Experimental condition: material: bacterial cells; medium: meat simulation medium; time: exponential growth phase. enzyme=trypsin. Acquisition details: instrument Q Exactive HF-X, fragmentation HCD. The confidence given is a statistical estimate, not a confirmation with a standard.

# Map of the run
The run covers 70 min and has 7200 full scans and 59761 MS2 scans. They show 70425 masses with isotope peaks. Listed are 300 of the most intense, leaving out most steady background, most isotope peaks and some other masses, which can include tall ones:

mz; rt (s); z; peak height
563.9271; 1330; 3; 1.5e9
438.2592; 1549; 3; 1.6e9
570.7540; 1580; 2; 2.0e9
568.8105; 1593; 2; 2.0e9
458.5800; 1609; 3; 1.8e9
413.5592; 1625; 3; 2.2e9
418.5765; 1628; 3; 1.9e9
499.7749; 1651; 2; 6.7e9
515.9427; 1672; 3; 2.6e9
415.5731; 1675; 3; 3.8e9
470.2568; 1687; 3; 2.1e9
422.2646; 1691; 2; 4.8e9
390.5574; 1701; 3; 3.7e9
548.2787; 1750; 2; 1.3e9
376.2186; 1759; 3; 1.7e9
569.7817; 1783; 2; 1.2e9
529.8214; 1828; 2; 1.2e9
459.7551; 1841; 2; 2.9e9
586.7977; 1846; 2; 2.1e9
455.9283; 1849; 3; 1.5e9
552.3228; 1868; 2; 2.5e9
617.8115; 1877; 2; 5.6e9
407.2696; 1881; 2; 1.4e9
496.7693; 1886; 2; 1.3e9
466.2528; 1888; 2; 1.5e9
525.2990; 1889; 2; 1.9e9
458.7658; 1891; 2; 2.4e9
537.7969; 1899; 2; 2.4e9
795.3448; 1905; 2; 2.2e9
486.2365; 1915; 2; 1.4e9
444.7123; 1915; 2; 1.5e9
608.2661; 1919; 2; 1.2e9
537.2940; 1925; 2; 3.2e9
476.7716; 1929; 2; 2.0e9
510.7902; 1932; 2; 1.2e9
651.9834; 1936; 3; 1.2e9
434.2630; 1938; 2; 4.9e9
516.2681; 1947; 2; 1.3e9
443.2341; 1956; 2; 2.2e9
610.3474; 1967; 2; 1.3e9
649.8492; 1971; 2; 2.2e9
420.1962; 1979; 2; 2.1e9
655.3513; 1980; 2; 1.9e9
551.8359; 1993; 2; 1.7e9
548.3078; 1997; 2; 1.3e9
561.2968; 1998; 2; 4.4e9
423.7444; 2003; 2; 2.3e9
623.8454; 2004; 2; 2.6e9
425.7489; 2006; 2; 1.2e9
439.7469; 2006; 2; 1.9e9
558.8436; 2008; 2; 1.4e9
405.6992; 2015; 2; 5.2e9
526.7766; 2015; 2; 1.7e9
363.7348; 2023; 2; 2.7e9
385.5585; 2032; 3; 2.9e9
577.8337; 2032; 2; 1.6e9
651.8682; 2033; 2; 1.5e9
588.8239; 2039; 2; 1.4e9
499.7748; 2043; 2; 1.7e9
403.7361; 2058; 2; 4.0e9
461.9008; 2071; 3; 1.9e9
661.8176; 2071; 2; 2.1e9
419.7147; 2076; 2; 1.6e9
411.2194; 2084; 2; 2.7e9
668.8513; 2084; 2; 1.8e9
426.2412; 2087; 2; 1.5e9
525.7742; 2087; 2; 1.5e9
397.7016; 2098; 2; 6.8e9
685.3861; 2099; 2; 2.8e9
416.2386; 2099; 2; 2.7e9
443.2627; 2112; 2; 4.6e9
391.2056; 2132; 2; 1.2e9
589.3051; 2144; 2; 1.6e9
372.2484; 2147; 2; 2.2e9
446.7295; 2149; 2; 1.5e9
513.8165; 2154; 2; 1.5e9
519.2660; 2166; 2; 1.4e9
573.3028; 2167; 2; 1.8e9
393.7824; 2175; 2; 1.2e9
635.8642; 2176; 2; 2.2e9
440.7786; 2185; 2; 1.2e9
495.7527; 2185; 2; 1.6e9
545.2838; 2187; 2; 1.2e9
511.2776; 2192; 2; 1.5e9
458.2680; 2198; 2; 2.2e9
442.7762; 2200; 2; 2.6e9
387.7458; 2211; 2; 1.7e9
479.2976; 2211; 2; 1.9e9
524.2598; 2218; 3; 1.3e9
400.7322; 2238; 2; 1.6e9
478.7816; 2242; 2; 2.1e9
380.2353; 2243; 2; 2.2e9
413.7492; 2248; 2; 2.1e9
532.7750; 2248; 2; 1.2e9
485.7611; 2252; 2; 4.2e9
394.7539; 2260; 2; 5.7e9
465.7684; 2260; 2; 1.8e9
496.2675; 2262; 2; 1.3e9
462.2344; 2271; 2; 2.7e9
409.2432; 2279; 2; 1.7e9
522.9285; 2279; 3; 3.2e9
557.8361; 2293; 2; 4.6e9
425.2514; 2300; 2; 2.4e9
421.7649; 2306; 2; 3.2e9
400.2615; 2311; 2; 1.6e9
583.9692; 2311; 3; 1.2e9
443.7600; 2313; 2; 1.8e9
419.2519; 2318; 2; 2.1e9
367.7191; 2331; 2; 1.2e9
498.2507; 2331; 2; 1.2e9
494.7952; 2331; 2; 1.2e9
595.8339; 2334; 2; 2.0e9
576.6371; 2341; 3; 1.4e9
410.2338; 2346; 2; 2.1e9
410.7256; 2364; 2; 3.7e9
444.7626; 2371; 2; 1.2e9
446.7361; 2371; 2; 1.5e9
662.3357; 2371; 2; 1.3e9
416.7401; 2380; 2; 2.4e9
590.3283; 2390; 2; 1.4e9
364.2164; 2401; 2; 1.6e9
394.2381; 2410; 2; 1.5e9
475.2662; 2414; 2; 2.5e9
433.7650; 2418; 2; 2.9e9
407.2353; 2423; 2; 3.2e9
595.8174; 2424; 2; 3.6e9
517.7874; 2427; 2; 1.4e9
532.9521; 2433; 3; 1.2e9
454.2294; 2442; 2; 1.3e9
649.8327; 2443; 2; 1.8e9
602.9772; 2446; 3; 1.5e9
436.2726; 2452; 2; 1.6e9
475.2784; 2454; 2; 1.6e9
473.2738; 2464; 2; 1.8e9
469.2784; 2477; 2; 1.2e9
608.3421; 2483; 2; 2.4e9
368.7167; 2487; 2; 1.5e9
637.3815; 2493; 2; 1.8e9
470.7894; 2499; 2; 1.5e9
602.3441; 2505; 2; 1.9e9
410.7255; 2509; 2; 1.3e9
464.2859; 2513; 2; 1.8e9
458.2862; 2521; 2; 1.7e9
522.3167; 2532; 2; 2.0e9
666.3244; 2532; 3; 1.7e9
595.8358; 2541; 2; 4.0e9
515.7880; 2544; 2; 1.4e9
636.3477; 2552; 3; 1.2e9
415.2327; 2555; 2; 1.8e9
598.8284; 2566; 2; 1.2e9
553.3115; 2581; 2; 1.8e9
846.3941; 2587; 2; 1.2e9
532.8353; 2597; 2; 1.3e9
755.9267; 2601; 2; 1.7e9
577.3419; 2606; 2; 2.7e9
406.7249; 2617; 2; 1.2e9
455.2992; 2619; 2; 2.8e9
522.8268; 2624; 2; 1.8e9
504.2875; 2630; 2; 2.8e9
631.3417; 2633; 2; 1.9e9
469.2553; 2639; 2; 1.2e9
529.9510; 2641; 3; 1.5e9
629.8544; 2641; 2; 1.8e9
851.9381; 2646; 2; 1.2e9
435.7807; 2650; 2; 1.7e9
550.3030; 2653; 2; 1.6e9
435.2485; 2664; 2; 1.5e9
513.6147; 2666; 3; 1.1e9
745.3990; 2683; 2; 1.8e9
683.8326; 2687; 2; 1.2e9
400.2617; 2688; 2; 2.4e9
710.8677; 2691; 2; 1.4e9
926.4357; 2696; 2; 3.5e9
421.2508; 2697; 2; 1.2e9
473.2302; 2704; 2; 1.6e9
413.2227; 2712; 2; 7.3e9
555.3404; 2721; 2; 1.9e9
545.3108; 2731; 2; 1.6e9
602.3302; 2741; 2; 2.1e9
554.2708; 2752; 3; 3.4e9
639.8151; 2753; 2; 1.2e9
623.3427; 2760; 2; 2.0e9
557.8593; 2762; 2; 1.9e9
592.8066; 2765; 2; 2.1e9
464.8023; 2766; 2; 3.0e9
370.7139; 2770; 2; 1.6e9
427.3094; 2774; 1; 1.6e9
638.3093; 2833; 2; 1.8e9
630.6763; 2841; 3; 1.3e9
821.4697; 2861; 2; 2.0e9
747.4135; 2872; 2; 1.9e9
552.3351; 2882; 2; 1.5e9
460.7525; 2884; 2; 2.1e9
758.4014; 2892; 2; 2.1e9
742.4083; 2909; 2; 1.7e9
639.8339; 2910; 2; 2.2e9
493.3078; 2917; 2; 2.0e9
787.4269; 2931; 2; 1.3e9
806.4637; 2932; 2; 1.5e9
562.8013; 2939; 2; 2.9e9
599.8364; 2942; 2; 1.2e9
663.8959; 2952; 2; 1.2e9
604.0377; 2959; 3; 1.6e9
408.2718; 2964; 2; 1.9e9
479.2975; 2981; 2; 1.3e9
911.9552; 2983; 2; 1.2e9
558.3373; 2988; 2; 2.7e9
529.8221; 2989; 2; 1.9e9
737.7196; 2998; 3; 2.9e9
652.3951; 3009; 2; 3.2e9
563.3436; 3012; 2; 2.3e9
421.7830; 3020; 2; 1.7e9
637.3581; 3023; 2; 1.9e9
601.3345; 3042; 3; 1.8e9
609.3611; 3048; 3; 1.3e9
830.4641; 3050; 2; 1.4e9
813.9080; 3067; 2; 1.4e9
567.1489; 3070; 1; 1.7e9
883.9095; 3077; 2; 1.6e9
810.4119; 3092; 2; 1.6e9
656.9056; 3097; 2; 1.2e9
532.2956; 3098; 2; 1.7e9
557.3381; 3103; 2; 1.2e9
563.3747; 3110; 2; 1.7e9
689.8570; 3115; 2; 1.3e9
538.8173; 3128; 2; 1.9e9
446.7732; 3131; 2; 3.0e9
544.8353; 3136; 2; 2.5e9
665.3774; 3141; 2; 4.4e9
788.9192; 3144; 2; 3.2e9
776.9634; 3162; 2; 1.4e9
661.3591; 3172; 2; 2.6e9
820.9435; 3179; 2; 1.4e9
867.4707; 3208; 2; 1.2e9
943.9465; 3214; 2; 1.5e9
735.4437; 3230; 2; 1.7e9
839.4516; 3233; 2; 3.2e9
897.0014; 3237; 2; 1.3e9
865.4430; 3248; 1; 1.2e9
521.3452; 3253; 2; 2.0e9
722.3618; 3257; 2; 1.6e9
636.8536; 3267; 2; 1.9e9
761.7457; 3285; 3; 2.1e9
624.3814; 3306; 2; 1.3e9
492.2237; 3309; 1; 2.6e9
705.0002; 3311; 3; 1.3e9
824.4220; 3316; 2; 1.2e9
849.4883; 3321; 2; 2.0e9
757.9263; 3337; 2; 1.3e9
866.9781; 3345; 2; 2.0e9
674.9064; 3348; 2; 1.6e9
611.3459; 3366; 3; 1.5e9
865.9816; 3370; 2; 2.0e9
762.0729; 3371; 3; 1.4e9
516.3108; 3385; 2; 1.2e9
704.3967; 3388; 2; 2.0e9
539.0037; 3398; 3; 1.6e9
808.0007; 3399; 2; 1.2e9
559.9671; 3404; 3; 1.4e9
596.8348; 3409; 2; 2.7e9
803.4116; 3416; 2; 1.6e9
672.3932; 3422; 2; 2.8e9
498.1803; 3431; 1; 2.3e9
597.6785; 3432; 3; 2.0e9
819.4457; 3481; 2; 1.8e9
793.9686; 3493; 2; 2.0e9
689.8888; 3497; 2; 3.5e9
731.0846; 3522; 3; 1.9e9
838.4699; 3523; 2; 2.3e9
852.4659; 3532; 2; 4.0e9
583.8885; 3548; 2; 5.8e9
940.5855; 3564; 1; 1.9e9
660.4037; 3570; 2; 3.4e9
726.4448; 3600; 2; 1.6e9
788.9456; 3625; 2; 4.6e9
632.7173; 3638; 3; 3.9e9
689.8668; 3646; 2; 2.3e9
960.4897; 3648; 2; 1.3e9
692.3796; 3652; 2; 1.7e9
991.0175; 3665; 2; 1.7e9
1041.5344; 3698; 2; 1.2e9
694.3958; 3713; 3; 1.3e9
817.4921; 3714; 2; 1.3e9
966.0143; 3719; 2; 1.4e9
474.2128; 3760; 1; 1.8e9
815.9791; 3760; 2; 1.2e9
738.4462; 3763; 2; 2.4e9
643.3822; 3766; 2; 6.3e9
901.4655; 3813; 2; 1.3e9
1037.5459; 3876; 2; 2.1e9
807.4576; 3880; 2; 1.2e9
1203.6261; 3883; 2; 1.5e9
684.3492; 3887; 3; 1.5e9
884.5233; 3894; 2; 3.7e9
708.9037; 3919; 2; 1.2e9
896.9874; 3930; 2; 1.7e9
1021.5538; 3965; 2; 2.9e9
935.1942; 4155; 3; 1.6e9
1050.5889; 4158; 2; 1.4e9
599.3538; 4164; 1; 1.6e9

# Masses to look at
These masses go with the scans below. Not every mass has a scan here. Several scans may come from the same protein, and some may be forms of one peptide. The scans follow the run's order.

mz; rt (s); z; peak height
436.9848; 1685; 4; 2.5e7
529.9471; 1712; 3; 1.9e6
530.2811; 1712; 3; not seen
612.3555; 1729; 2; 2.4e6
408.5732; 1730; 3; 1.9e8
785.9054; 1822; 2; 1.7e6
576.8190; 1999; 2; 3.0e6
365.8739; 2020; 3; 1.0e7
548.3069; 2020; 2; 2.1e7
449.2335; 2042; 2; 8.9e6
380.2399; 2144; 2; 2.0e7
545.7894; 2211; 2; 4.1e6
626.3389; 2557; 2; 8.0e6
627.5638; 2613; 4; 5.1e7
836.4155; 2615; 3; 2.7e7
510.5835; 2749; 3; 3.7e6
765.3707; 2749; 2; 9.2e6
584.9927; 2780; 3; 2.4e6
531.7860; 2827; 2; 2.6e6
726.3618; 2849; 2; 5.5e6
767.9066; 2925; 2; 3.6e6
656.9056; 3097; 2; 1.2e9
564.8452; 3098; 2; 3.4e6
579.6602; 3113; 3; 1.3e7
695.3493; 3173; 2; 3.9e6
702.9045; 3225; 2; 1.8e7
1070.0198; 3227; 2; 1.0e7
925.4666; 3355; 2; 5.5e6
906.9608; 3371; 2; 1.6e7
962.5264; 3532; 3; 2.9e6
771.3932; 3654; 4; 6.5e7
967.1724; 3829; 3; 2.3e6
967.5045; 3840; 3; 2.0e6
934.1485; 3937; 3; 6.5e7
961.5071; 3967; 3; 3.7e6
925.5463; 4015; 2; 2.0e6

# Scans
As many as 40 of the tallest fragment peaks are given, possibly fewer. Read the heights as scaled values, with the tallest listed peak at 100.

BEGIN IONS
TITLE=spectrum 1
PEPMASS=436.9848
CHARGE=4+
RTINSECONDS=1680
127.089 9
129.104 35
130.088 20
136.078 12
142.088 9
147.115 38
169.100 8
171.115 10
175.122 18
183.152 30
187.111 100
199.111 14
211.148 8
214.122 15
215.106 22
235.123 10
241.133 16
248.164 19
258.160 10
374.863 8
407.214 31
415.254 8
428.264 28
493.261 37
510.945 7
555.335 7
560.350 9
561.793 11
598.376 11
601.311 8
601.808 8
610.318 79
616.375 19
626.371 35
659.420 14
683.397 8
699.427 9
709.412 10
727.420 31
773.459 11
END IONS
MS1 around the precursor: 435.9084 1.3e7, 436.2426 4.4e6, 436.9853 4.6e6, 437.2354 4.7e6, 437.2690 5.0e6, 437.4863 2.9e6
Labelled peaks:
175.122 y1
187.111 a2
215.106 b2
374.863 y9+++
407.214 y10+++
493.261 y8++
510.945 y13+++
561.793 y9++
601.808 y10-NH3++
610.318 y10++
Call: DVTPIPHN(deam)GC(cam)RPPKR 0.70
Source protein: Small ribosomal subunit protein uS11 (rpsK, A0A1D2KGU2), if the peptide is right

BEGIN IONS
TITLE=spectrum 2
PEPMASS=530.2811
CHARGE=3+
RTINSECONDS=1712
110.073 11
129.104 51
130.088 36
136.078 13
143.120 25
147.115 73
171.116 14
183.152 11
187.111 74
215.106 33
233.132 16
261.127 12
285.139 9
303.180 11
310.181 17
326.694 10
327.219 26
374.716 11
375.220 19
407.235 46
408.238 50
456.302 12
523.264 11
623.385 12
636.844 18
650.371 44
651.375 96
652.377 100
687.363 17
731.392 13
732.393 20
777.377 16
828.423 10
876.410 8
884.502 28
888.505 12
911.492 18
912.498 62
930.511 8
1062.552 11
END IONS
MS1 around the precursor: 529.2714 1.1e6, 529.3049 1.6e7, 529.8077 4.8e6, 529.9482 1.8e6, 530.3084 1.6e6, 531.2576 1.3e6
Labelled peaks:
110.073 Imm-H
129.104 y1-H2O
130.088 y1-NH3
147.115 y1
171.116 y3++
187.111 a2
215.106 b2
523.264 y9-NH3++
636.844 y11++
687.363 y12++
828.423 y7
1062.552 y9
Call: DVTPIPHNGC(cam)RPPK as its M+1 isotope 0.80
Source protein: Small ribosomal subunit protein uS11 (rpsK, A0A1D2KGU2), if the peptide is right

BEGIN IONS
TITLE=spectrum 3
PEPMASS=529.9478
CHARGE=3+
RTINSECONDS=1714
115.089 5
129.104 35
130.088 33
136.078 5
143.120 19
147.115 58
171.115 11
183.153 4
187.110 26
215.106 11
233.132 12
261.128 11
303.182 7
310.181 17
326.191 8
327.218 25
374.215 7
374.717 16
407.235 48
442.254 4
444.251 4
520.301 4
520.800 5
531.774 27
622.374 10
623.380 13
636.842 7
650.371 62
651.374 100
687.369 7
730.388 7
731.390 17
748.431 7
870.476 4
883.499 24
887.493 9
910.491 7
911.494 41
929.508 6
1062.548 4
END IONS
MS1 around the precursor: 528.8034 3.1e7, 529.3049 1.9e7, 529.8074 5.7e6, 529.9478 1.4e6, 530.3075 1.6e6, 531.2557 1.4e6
Labelled peaks:
129.104 y1-H2O
130.088 y1-NH3
147.115 y1
171.115 y3++
187.110 a2
215.106 b2
531.774 y9++
636.842 y11++
687.369 y12++
1062.548 y9
Call: DVTPIPHNGC(cam)RPPK 0.90
Source protein: Small ribosomal subunit protein uS11 (rpsK, A0A1D2KGU2)
Another precursor seems to contribute: AVRPPEPYK, charge 2, m/z 528.80; its peaks: y2 310.181, b3 327.218, y3 407.235, b6 650.371, y6 730.388, b8 910.491

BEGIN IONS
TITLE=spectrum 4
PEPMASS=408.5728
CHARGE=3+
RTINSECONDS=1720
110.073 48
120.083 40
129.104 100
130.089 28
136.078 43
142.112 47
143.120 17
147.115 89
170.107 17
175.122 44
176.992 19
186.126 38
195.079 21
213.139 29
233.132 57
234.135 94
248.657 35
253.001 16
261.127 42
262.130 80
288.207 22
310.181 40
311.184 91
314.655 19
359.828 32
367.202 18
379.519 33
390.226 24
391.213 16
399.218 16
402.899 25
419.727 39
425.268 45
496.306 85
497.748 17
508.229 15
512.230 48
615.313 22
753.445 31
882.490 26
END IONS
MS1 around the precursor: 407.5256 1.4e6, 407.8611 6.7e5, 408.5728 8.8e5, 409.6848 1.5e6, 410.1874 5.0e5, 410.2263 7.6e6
Labelled peaks:
110.073 Imm-H
175.122 y1
213.139 y3++
248.657 y4++
288.207 y2
402.899 precursor-NH3+++
425.268 y3
496.306 y4
615.313 b6
753.445 y7
882.490 y8
Call: KNVESGIAHIR 0.99
Source protein: Small ribosomal subunit protein uS11 (rpsK, A0A1D2KGU2)

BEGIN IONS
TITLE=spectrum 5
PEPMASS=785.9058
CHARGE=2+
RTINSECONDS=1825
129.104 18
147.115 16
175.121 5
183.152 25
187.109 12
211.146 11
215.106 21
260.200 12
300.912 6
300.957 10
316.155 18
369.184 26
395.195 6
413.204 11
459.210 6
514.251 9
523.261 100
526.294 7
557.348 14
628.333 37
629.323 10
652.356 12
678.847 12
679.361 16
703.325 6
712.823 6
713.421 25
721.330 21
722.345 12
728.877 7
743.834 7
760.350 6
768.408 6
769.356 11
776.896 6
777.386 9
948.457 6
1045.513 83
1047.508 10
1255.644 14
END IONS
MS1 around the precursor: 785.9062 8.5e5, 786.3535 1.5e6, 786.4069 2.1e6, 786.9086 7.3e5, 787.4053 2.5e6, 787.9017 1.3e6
Labelled peaks:
129.104 y1-H2O
147.115 y1
183.152 internal-PI-CO
187.109 a2
211.146 internal-PI
215.106 b2
316.155 b3
395.195 b4-H2O
413.204 b4
523.261 y9++
526.294 b5
628.333 y11++
678.847 y12++
776.896 precursor-H2O++
777.386 precursor-NH3++
948.457 y8
1045.513 y9
1255.644 y11
Call: DVTPIPHN(-nh3)GC(cam)RPPK 0.35
Source protein: Small ribosomal subunit protein uS11 (rpsK, A0A1D2KGU2), if the peptide is right

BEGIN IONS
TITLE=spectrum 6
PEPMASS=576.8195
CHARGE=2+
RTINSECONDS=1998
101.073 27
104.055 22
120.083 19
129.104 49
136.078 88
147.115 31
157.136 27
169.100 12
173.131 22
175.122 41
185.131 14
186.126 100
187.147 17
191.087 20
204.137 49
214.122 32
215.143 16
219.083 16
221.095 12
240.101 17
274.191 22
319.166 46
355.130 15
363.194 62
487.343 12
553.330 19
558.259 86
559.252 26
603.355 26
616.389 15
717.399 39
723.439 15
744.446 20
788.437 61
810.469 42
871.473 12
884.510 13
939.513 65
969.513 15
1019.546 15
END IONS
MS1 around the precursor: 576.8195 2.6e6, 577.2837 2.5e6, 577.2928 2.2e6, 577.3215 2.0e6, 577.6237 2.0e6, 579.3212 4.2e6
Labelled peaks:
175.122 y1
186.126 a2
214.122 b2
553.330 y4
723.439 y6
810.469 y7
939.513 y8
Call: NVESGIAH(cam)IR 0.70
Source protein: Small ribosomal subunit protein uS11 (rpsK, A0A1D2KGU2), if the peptide is right

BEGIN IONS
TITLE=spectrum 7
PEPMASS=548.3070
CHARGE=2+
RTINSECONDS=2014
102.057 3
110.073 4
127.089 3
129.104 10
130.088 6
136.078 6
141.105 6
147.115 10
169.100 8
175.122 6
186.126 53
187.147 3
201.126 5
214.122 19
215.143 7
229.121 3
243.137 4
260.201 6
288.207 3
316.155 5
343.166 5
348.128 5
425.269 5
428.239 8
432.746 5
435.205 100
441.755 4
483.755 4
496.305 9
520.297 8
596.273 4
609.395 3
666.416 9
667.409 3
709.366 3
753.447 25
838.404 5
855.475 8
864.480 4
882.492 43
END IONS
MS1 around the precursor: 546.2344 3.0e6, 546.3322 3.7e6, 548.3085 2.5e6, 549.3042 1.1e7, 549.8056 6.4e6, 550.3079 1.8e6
Relative to scan 4, the neutral mass is about 128.10 Da lighter. The peaks in common include that scan's y1, y2, y3, y4, y7 and y8.
Labelled peaks:
102.057 Imm-E
110.073 Imm-H
175.122 y1
186.126 a2
201.126 internal-VE-CO
214.122 b2
229.121 internal-VE
288.207 y2
316.155 internal-VES
343.166 b3
425.269 y3
432.746 y8-H2O++
441.755 y8++
496.305 y4
609.395 y5
666.416 y6
753.447 y7
864.480 y8-H2O
882.492 y8
Call: NVESGIAHIR 0.99
Source protein: Small ribosomal subunit protein uS11 (rpsK, A0A1D2KGU2)
Another precursor seems to contribute: LESHELEIK, charge 2, m/z 549.30; its peaks: y1 147.115, b2 243.137, y2 260.201, b5 596.273, b6 709.366, b7 838.404, y7 855.475

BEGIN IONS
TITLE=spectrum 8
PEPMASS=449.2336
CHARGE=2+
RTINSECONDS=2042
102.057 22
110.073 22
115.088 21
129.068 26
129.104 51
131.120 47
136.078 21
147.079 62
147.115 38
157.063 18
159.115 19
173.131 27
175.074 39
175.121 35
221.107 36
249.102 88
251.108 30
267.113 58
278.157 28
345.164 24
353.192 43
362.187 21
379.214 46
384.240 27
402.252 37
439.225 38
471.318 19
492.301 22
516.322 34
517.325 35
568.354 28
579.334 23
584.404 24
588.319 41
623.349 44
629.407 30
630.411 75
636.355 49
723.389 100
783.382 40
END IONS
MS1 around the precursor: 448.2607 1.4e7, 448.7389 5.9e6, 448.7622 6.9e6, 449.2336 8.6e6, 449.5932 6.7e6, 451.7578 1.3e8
Labelled peaks:
147.079 a2
157.063 b2-H2O
175.074 b2
175.121 y1
353.192 y7-H2O++
362.187 y3-NH3
379.214 y3
492.301 y4
579.334 y5
636.355 y6
723.389 y7
Call: SSSGSLGFR 0.99
Source protein: Small ribosomal subunit protein uS11 (rpsK, A0A1D2KGU2)

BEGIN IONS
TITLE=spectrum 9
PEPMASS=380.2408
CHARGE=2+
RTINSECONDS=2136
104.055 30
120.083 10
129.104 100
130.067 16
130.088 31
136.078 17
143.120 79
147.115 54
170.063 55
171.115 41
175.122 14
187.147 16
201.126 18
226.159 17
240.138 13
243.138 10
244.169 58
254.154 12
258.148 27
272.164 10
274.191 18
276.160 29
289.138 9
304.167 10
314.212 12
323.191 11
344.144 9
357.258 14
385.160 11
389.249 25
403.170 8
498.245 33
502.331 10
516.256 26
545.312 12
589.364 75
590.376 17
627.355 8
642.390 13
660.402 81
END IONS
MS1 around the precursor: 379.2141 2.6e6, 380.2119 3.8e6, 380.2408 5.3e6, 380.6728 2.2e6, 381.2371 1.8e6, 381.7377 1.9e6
Labelled peaks:
129.104 y1-H2O
130.088 y1-NH3
143.120 a2
147.115 y1
171.115 b2
201.126 internal-SL
240.138 b3-H2O
243.138 internal-LE
254.154 internal-ASL-H2O
258.148 b3
272.164 internal-ASL
276.160 y2
314.212 internal-SLL
389.249 y3
502.331 y4
589.364 y5
642.390 y6-H2O
660.402 y6
Call: VASLLEK 0.95
Source protein: Coproporphyrinogen III oxidase (hemG, A0A1D2L3L6)

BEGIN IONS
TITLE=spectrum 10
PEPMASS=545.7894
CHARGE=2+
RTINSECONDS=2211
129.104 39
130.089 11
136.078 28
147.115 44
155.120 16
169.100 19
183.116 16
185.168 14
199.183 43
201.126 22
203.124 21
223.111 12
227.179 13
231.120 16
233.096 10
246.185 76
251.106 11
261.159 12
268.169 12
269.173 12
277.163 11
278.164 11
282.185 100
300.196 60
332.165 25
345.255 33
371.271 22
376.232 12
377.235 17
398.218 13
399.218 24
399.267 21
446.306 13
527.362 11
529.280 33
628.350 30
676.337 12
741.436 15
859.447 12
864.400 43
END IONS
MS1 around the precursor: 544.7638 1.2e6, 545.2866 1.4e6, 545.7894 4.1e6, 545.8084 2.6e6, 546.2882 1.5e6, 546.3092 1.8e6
Labelled peaks:
129.104 y1-H2O
130.089 y1-NH3
147.115 y1
199.183 a2
227.179 b2
261.159 y2
676.337 y6
864.400 y8
Call: LLGMTGQENK 0.90
Source protein: ATP-dependent RecD2 DNA helicase (recD2, A0A1D2LFR3)

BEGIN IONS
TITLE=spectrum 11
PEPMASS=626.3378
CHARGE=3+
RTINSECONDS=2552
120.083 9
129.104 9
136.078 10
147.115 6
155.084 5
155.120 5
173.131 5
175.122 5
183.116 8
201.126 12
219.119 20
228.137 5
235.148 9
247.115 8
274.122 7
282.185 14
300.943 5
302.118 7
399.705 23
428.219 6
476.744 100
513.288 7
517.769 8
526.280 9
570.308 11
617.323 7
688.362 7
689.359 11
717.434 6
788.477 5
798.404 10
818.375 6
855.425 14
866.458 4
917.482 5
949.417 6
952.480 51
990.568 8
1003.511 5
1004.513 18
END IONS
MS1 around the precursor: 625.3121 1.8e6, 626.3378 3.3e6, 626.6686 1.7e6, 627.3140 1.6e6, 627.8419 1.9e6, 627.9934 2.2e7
Labelled peaks: no assignments
Call: no peptide assigned

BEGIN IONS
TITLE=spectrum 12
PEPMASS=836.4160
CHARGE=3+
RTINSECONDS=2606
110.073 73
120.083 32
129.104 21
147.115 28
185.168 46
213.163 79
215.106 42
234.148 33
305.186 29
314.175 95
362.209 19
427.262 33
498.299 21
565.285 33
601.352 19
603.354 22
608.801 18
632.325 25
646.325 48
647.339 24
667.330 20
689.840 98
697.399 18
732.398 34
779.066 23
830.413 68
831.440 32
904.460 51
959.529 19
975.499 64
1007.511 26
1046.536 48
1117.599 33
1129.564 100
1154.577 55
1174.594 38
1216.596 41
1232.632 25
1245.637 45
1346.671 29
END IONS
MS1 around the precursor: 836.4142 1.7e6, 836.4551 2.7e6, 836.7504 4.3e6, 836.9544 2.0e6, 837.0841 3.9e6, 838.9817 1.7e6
Labelled peaks:
110.073 Imm-H
120.083 Imm-F
129.104 y1-H2O
147.115 y1
234.148 y2
305.186 y3
565.285 y11++
608.801 y12++
646.325 b11++
647.339 y7
689.840 b12++
779.066 y21+++
830.413 precursor-H2O+++
1007.511 b9
1129.564 y11
1154.577 b10
1216.596 y12
Call: GDSYRPAIFFHSPEQQAAAEASK 0.90
Source protein: Peptide methionine sulfoxide reductase MsrA (msrA, A0A1D2LAT7)
Another precursor seems to contribute: DVVIAQAASTDAQINR, charge 2, m/z 836.45; its peaks: b2 215.106, b3 314.175, b4 427.262, b5 498.299, y5 601.352, b7 697.399, y8 904.460, y9 975.499, y10 1046.536, y11 1174.594, y12 1245.637

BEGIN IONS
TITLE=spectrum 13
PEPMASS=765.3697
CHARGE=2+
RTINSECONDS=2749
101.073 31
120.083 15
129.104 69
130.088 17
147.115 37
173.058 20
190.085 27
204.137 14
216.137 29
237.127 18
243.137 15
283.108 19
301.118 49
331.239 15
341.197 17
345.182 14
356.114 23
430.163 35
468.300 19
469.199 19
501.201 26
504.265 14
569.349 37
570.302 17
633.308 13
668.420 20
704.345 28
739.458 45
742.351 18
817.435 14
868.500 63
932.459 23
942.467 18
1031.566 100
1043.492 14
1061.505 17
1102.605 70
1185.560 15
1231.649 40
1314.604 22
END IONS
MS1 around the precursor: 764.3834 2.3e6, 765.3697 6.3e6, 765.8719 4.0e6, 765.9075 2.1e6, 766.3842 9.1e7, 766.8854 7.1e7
Labelled peaks:
101.073 Imm-Q
120.083 Imm-F
129.104 y1-H2O
130.088 y1-NH3
147.115 y1
216.137 b2
345.182 b3
570.302 y4
742.351 y6
942.467 y8
1185.560 y10
1314.604 y11
Call: SKEDQSLGDFFEK 0.99
Source protein: Coproporphyrinogen III oxidase (hemG, A0A1D2L3L6)

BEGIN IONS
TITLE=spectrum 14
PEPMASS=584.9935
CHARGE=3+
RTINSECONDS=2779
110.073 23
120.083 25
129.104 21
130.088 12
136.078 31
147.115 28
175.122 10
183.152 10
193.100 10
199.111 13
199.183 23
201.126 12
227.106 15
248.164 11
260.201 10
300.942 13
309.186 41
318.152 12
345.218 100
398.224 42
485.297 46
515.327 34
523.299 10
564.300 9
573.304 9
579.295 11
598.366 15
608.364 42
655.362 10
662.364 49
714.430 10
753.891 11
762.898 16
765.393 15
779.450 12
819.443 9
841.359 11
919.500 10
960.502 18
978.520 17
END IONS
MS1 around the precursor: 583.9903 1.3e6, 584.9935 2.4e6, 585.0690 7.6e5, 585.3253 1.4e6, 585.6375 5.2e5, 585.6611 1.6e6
Labelled peaks:
110.073 Imm-H
120.083 Imm-F
129.104 y1-H2O
130.088 y1-NH3
147.115 y1
199.111 internal-PT
201.126 internal-SI
227.106 internal-PE
248.164 y2
318.152 internal-IM(ox)G
345.218 y3
398.224 b3
515.327 y5
564.300 y11-H2O++
573.304 y11++
598.366 y6-CH4SO
608.364 b5
662.364 y6
919.500 y9
960.502 b9-H2O
978.520 b9
Call: IFHPIPEGSIM(ox)GIPTK 0.99
Source protein: Coproporphyrinogen III oxidase (hemG, A0A1D2L3L6)

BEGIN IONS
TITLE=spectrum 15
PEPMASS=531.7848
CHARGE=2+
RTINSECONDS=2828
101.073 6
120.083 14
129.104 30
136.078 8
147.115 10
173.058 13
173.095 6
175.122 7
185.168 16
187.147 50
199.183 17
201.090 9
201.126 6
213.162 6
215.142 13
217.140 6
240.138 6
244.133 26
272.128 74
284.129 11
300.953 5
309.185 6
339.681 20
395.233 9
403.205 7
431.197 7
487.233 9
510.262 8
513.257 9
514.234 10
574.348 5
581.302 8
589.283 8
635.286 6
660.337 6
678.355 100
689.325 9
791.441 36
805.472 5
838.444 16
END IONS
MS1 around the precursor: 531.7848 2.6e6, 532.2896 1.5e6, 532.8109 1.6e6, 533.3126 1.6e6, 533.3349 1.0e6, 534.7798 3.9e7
Labelled peaks:
120.083 Imm-F
129.104 y1-H2O
147.115 y1
173.058 b2
185.168 internal-VL-CO
213.162 internal-VL
244.133 a3
272.128 b3
284.129 internal-PAD
339.681 y6++
395.233 y3
431.197 internal-PADF
510.262 y4
581.302 y5
678.355 y6
791.441 y7
Call: DGVLPADFTK 0.99
Source protein: ATP-dependent RecD2 DNA helicase (recD2, A0A1D2LFR3)

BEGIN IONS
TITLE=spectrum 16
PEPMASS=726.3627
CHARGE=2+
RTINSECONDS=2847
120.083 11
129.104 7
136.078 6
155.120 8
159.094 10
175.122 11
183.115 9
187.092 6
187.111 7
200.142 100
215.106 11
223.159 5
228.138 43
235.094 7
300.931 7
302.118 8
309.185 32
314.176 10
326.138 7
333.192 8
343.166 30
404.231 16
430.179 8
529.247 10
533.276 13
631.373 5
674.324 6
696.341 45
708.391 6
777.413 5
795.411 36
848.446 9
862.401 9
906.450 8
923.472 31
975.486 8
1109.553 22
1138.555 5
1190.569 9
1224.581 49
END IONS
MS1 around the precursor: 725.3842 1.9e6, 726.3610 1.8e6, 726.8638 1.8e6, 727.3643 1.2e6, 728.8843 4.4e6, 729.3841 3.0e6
Labelled peaks:
136.078 Imm-Y
159.094 Imm-W
175.122 y1
200.142 a2
228.138 b2
302.118 internal-DW
326.138 b3-NH3
333.192 y3
343.166 b3
404.231 y4
430.179 internal-DWQ
529.247 b4
533.276 y5
696.341 y6
795.411 y7
906.450 y8-NH3
923.472 y8
1109.553 y9
1224.581 y10
Call: NIDWQVYEASAR 0.99
Source protein: Coproporphyrinogen III oxidase (hemG, A0A1D2L3L6)

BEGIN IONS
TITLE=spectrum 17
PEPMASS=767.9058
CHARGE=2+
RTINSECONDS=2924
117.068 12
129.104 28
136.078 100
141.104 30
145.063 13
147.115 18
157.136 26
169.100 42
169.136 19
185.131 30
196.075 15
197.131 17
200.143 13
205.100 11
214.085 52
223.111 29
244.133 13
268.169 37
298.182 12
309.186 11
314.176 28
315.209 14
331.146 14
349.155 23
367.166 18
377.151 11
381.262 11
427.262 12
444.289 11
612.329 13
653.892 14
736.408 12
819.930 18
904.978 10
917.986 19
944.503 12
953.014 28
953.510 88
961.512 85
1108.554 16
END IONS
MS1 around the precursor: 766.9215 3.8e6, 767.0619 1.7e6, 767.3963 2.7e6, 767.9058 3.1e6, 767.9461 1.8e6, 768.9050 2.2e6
Labelled peaks:
129.104 y1-H2O
136.078 Imm-Y
147.115 y1
157.136 a2
185.131 b2
298.182 internal-SPL
314.176 b3
427.262 b4
444.289 y4
961.512 y8
1108.554 y9
Call: ALELM(ox)PQYESPLK 0.99
Source protein: Coproporphyrinogen III oxidase (hemG, A0A1D2L3L6)

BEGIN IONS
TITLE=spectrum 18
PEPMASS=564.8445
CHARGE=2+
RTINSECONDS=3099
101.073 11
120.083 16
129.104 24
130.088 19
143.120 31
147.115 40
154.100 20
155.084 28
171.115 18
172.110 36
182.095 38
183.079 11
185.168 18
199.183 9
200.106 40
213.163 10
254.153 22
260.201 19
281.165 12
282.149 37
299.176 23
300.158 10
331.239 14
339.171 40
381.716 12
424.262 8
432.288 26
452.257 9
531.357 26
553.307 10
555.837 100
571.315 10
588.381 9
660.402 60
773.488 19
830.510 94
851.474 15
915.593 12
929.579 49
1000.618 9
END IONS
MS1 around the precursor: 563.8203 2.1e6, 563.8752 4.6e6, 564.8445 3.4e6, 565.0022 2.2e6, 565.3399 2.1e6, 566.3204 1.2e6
Labelled peaks:
101.073 a1
129.104 y1-H2O
130.088 y1-NH3
143.120 internal-AV-CO
147.115 y1
171.115 internal-AV
172.110 a2
182.095 b2-H2O
183.079 b2-NH3
200.106 b2
260.201 y2
281.165 b3-H2O
282.149 b3-NH3
299.176 b3
300.158 internal-GLE
331.239 y3
339.171 b4-NH3
432.288 y4
452.257 b5-NH3
531.357 y5
555.837 precursor-H2O++
660.402 y6
773.488 y7
830.510 y8
851.474 b9-H2O
929.579 y9
1000.618 y10
Call: QAVGLEVTAIK 0.99
Source protein: Small ribosomal subunit protein uS11 (rpsK, A0A1D2KGU2)

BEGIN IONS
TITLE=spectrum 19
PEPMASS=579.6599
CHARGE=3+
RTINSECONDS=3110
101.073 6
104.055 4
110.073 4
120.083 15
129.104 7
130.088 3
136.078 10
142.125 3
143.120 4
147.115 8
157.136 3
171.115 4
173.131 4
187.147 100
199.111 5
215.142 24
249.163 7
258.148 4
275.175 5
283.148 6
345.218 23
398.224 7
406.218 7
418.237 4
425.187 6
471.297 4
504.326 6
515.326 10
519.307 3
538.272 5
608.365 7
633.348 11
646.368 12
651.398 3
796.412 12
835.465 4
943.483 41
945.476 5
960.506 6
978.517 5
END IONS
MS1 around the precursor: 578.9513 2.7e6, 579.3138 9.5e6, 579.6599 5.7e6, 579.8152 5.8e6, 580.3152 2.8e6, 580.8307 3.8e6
Against scan 14, this peptide measures about 16.00 Da lighter. The peaks in common include scan 14's b3, b5, b9, y1, y3 and y5. Shifted by that mass: that scan's y6 to 646.368.
Labelled peaks:
104.055 Imm-M
110.073 Imm-H
120.083 Imm-F
129.104 y1-H2O
130.088 y1-NH3
147.115 y1
249.163 y5-H2O++
258.148 internal-GSI
345.218 y3
398.224 b3
515.326 y5
608.365 b5
646.368 y6
960.506 b9-H2O
978.517 b9
Call: IFHPIPEGSIMGIPTK 0.90
Source protein: Coproporphyrinogen III oxidase (hemG, A0A1D2L3L6)
Another precursor seems to contribute: TIFYNLMQK, charge 2, m/z 579.31; its peaks: b2 215.142, y2 275.175, y3 406.218, y4 519.307, y5 633.348, y6 796.412, y7 943.483

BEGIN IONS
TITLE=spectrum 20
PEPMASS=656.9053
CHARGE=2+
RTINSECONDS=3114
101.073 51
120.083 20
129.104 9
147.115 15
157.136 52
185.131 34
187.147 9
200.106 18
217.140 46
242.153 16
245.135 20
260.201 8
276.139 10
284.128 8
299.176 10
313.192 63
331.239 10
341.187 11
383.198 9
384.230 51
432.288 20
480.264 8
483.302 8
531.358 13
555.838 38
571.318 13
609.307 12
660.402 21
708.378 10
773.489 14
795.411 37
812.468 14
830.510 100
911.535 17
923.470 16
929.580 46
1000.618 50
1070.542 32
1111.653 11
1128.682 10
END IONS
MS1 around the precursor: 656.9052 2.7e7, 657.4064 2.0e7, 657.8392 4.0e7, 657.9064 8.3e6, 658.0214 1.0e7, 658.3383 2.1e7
Compared with scan 18, the neutral mass is about 184.12 Da heavier. The two peak together, so the shorter may have broken off the longer in the ion source. Recurring here: scan 18's y3, y4, y5, y6, y7, y8, y9 and y10. Shifted by that mass: scan 18's b2 to 384.230 (b4 here), b3 to 483.302 (b5 here).
Labelled peaks:
101.073 Imm-Q
129.104 y1-H2O
147.115 y1
157.136 a2
185.131 b2
200.106 internal-QA
242.153 internal-LQ
260.201 y2
299.176 internal-QAV
313.192 b3
331.239 y3
384.230 b4
432.288 y4
483.302 b5
531.358 y5
555.838 y11-H2O++
660.402 y6
773.489 y7
830.510 y8
929.580 y9
1000.618 y10
1111.653 y11-NH3
1128.682 y11
Call: ALQAVGLEVTAIK 0.99
Source protein: Small ribosomal subunit protein uS11 (rpsK, A0A1D2KGU2)
Another precursor seems to contribute: MIFQSVEFTGR, charge 2, m/z 657.84; its peaks: b2 245.135, y4 480.264, y5 609.307, y6 708.378, y7 795.411, y8 923.470, y9 1070.542

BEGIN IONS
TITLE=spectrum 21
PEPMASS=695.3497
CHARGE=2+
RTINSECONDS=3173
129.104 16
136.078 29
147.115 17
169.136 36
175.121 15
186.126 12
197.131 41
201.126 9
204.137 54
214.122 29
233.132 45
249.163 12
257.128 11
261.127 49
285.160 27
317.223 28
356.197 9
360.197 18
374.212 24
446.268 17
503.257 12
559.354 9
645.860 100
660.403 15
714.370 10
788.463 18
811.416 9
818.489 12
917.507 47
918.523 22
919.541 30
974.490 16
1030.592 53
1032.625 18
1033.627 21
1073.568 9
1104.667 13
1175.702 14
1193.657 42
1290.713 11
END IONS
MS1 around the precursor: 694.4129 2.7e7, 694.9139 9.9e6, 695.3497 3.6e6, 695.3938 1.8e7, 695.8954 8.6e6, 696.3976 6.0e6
Labelled peaks:
136.078 Imm-Y
147.115 y1
811.416 y7
Call: AGVSTYLSGEMFK 0.60; or GGSGGGGGNRGGASRGK as its M+1 isotope 0.05
Different peptides fit this precursor.
Source protein: ATP-dependent RecD2 DNA helicase (recD2, A0A1D2LFR3), if the peptide is right

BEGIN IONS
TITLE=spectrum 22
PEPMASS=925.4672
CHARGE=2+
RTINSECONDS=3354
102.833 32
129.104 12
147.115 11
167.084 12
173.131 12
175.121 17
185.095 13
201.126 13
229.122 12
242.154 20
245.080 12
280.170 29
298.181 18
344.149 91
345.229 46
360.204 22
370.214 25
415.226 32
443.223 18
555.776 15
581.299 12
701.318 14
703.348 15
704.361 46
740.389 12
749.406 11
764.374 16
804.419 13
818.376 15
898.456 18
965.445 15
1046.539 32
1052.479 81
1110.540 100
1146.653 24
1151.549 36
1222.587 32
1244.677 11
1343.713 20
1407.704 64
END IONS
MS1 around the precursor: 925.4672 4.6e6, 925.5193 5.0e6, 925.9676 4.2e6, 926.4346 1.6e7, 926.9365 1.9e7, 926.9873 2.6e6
Labelled peaks:
175.121 y1
201.126 a2
229.122 b2
280.170 internal-PSL-H2O
298.181 internal-PSL
344.149 b3
415.226 a4
443.223 b4
555.776 y10++
704.361 y13++
740.389 b7
898.456 y8
1046.539 y10-CH4SO
1110.540 b11
1343.713 y13-CH4SO
1407.704 y13
Call: IDDVPSLPDGTGFLM(ox)TR 0.90
Source protein: Coproporphyrinogen III oxidase (hemG, A0A1D2L3L6)
Another precursor seems to contribute: SLDEGQAVSFDVEDGQR, charge 2, m/z 926.43; its peaks: y3 360.204, b7 701.318, y6 703.348, y7 818.376, y8 965.445, y9 1052.479, y10 1151.549, y11 1222.587

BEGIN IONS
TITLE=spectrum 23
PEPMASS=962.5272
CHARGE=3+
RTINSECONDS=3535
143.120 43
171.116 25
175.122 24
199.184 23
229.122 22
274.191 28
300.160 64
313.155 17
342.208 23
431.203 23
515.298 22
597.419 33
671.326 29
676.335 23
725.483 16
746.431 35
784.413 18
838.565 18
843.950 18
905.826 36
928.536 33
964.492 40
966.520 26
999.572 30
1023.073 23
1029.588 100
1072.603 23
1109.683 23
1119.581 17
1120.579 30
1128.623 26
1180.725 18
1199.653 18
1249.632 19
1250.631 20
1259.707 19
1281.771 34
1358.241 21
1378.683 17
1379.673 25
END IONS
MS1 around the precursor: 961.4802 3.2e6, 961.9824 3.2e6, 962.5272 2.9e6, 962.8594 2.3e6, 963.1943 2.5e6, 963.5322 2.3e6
Labelled peaks:
143.120 a2
171.116 b2
313.155 internal-PTN
515.298 y10++
671.326 internal-PTNMQV
746.431 y7
905.826 y25+++
1023.073 y19++
1029.588 y10
1072.603 y20++
1358.241 y25++
Call: AVPTNMQVIFVGDKDQLPSVGPGQFLK 0.60
Source protein: ATP-dependent RecD2 DNA helicase (recD2, A0A1D2LFR3), if the peptide is right
Another precursor seems to contribute: DLAMLEEGVSTVTADDVR, charge 2, m/z 960.98; its peaks: y1 175.122, b2 229.122, y2 274.191, b3 300.160, b4 431.203, y6 676.335, y11 1119.581

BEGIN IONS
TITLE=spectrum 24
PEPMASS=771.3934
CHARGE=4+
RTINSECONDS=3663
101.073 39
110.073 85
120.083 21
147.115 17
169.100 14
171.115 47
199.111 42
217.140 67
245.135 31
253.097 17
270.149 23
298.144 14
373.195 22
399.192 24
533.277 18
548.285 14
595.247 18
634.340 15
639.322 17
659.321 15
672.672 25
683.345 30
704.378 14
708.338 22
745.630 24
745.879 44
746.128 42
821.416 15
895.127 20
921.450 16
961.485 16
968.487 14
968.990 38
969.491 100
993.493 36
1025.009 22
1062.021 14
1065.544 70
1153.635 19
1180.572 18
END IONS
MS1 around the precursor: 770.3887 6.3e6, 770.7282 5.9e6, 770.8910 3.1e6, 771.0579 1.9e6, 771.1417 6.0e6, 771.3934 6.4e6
Labelled peaks: no assignments
Call: none found

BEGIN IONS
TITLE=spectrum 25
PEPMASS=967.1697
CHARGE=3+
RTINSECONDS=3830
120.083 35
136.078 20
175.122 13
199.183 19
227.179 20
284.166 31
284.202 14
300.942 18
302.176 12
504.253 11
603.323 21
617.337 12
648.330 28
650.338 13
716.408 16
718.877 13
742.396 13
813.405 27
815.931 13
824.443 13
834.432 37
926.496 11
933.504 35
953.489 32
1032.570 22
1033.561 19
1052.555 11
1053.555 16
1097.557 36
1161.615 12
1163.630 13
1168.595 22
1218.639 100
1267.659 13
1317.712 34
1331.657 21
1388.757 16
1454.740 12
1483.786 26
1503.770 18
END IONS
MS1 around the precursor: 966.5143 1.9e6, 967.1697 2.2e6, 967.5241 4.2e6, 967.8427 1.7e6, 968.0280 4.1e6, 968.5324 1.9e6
Labelled peaks:
120.083 Imm-F
136.078 Imm-Y
175.122 y1
650.338 y5
718.877 b13-H2O++
813.405 y6
824.443 b7
926.496 y7
953.489 b8
1033.561 y9-CH4SO
1097.557 y9
1163.630 b10
1168.595 y10
1267.659 y11-CH4SO
1331.657 y11
Call: EMVTHLIEPLFSGIYAGNLYQM(ox)SLR as its M+1 isotope 0.90
Source protein: Coproporphyrinogen III oxidase (hemG, A0A1D2L3L6)

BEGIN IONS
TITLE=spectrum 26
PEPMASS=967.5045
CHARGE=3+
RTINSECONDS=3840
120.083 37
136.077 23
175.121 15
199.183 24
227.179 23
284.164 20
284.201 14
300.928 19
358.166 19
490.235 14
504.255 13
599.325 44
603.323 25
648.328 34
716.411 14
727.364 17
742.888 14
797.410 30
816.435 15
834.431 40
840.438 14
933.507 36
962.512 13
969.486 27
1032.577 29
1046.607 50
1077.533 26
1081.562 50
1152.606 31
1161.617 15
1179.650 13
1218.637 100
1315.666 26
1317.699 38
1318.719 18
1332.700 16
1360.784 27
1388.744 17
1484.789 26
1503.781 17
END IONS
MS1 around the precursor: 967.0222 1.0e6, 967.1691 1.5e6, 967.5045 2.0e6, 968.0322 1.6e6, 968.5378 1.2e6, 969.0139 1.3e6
Labelled peaks:
120.083 Imm-F
136.077 Imm-Y
175.121 y1
504.255 y8-NH3++
797.410 y6
840.438 b7
969.486 b8
1081.562 y9
1152.606 y10
1161.617 b10-H2O
1315.666 y11
Call: EM(ox)VTHLIEPLFSGIYAGNLYQMSLR as its M+2 isotope 0.75; or EMVTH(ox)LIEPLFSGIYAGNLYQMSLR as its M+2 isotope 0.10
The peaks do not settle the modification site.
Source protein: Coproporphyrinogen III oxidase (hemG, A0A1D2L3L6)

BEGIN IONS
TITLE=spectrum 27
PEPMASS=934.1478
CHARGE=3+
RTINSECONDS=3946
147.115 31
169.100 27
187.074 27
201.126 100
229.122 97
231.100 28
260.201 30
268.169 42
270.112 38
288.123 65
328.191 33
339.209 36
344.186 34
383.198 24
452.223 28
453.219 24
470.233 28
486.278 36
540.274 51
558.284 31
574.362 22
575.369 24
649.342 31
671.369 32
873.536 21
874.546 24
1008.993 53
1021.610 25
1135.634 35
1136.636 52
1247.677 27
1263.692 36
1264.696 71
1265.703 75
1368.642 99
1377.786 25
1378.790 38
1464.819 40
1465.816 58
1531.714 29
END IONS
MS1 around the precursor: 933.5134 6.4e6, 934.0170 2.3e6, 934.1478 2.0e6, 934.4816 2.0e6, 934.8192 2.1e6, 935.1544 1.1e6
Labelled peaks:
147.115 y1
201.126 a2
229.122 b2
268.169 internal-PAV
328.191 b3
339.209 internal-PAVA
344.186 internal-TEI
470.233 y7-NH3++
486.278 internal-PAVAF
540.274 b5-H2O
558.284 b5
649.342 internal-PAVAFY
671.369 b6
1008.993 y17++
1368.642 y11
1531.714 y12
Call: DIVTEILPAVAFYPAEDYHQAFYK 0.90
Source protein: Peptide methionine sulfoxide reductase MsrA (msrA, A0A1D2LAT7)

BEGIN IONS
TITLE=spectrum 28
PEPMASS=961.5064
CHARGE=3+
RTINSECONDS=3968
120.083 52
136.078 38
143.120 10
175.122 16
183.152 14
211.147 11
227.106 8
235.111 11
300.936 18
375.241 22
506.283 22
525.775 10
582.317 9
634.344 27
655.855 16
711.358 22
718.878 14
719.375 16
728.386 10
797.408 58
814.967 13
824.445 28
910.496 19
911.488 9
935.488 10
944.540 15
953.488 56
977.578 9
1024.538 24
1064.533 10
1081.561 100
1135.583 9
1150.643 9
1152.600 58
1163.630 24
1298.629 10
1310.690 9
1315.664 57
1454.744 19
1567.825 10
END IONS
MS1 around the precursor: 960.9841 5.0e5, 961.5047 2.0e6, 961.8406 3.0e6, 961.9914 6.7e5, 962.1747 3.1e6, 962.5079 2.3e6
Labelled peaks:
120.083 Imm-F
136.078 Imm-Y
175.122 y1
183.152 internal-PL-CO
211.147 internal-PL
227.106 internal-EP
235.111 internal-FS
375.241 y3
506.283 y4
525.775 b9++
582.317 b10++
634.344 y5
655.855 b11++
711.358 b6
718.878 b13-H2O++
719.375 b13-H2O++ isotope
797.408 y6
824.445 b7
910.496 y7
935.488 b8-H2O
953.488 b8
1024.538 y8
1064.533 y9-NH3
1081.561 y9
1135.583 y10-NH3
1152.600 y10
1163.630 b10
1298.629 y11-NH3
1310.690 b11
1315.664 y11
1454.744 b13
1567.825 b14
Call: EMVTHLIEPLFSGIYAGNLYQMSLR 0.99
Source protein: Coproporphyrinogen III oxidase (hemG, A0A1D2L3L6)

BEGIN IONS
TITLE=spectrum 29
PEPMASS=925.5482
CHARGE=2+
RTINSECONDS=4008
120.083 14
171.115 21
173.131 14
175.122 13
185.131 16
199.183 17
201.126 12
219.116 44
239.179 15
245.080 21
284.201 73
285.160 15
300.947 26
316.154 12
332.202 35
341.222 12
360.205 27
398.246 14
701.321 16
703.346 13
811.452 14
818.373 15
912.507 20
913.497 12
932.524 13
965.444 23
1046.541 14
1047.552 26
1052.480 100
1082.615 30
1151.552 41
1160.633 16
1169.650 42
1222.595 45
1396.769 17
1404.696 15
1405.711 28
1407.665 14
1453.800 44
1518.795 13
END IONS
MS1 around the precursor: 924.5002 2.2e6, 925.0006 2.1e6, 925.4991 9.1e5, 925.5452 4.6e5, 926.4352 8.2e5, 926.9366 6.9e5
Labelled peaks:
120.083 Imm-F
171.115 b2
175.122 y1
284.201 b3
285.160 internal-IGGG
341.222 internal-IIGG
811.452 y7
912.507 y8
1082.615 y10
1169.650 y11
1396.769 y14
1453.800 y15
Call: VAIIGGGLSGLTAAFYLAR 0.99
Source protein: Coproporphyrinogen III oxidase (hemG, A0A1D2L3L6)
Another precursor seems to contribute: SLDEGQAVSFDVEDGQR, charge 2, m/z 926.44; its peaks: b2 201.126, b3 316.154, y3 360.205, b7 701.321, y6 703.346, y7 818.373, y8 965.444, y9 1052.480, y10 1151.552, y11 1222.595, y13 1407.665

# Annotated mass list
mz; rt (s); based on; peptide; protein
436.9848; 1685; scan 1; DVTPIPHN(deam)GC(cam)RPPKR (uncertain); rpsK, if the peptide is right
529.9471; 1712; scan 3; DVTPIPHNGC(cam)RPPK; rpsK
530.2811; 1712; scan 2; DVTPIPHNGC(cam)RPPK as its M+1 isotope (uncertain); rpsK, if the peptide is right
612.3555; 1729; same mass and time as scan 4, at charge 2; KNVESGIAHIR; rpsK
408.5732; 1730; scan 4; KNVESGIAHIR; rpsK
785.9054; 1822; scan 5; DVTPIPHN(-nh3)GC(cam)RPPK (only a guess); rpsK, if the peptide is right
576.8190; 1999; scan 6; NVESGIAH(cam)IR (uncertain); rpsK, if the peptide is right
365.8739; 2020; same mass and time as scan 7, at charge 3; NVESGIAHIR; rpsK
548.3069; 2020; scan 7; NVESGIAHIR; rpsK
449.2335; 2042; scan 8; SSSGSLGFR; rpsK
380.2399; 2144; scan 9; VASLLEK; hemG
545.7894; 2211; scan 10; LLGMTGQENK; recD2
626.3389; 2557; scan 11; no label; -
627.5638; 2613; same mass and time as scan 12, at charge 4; GDSYRPAIFFHSPEQQAAAEASK; msrA
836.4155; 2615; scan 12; GDSYRPAIFFHSPEQQAAAEASK; msrA
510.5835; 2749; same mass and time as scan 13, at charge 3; SKEDQSLGDFFEK; hemG
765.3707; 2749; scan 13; SKEDQSLGDFFEK; hemG
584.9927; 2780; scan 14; IFHPIPEGSIM(ox)GIPTK; hemG
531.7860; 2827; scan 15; DGVLPADFTK; recD2
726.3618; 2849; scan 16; NIDWQVYEASAR; hemG
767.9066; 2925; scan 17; ALELM(ox)PQYESPLK; hemG
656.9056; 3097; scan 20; ALQAVGLEVTAIK; rpsK
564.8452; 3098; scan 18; QAVGLEVTAIK; rpsK
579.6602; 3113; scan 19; IFHPIPEGSIMGIPTK; hemG
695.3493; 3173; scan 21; AGVSTYLSGEMFK (uncertain); recD2, if the peptide is right
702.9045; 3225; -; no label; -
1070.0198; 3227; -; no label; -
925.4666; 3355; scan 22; IDDVPSLPDGTGFLM(ox)TR; hemG
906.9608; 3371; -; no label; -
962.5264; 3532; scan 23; AVPTNMQVIFVGDKDQLPSVGPGQFLK (uncertain); recD2, if the peptide is right
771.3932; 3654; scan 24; no label; -
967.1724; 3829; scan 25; EMVTHLIEPLFSGIYAGNLYQM(ox)SLR as its M+1 isotope; hemG
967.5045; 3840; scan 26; EM(ox)VTHLIEPLFSGIYAGNLYQMSLR as its M+2 isotope (site uncertain); hemG
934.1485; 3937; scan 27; DIVTEILPAVAFYPAEDYHQAFYK; msrA
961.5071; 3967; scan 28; EMVTHLIEPLFSGIYAGNLYQMSLR; hemG
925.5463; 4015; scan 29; VAIIGGGLSGLTAAFYLAR; hemG

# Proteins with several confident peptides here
- Scans 3, 4, 7, 8, 18 and 20: 6 peptides of Small ribosomal subunit protein uS11 (rpsK, A0A1D2KGU2). These scans cover residues 14-24, 45-53 and 99-125 of its 129 residues. Scans 1, 2, 5 and 6 may belong here too.
- Scans 9, 13, 14, 16, 17, 19, 22, 25, 26, 28 and 29: 8 peptides of Coproporphyrinogen III oxidase (hemG, A0A1D2L3L6). These scans cover residues 4-22, 26-37, 94-109, 138-150, 155-179, 279-291, 307-323 and 411-417 of its 451 residues.
- Scans 10 and 15: 2 peptides of ATP-dependent RecD2 DNA helicase (recD2, A0A1D2LFR3). These scans cover residues 432-441 and 533-542 of its 792 residues. Scans 21 and 23 may belong here too.
- Scans 12 and 27: 2 peptides of Peptide methionine sulfoxide reductase MsrA (msrA, A0A1D2LAT7). These scans cover residues 95-117 and 129-152 of its 177 residues.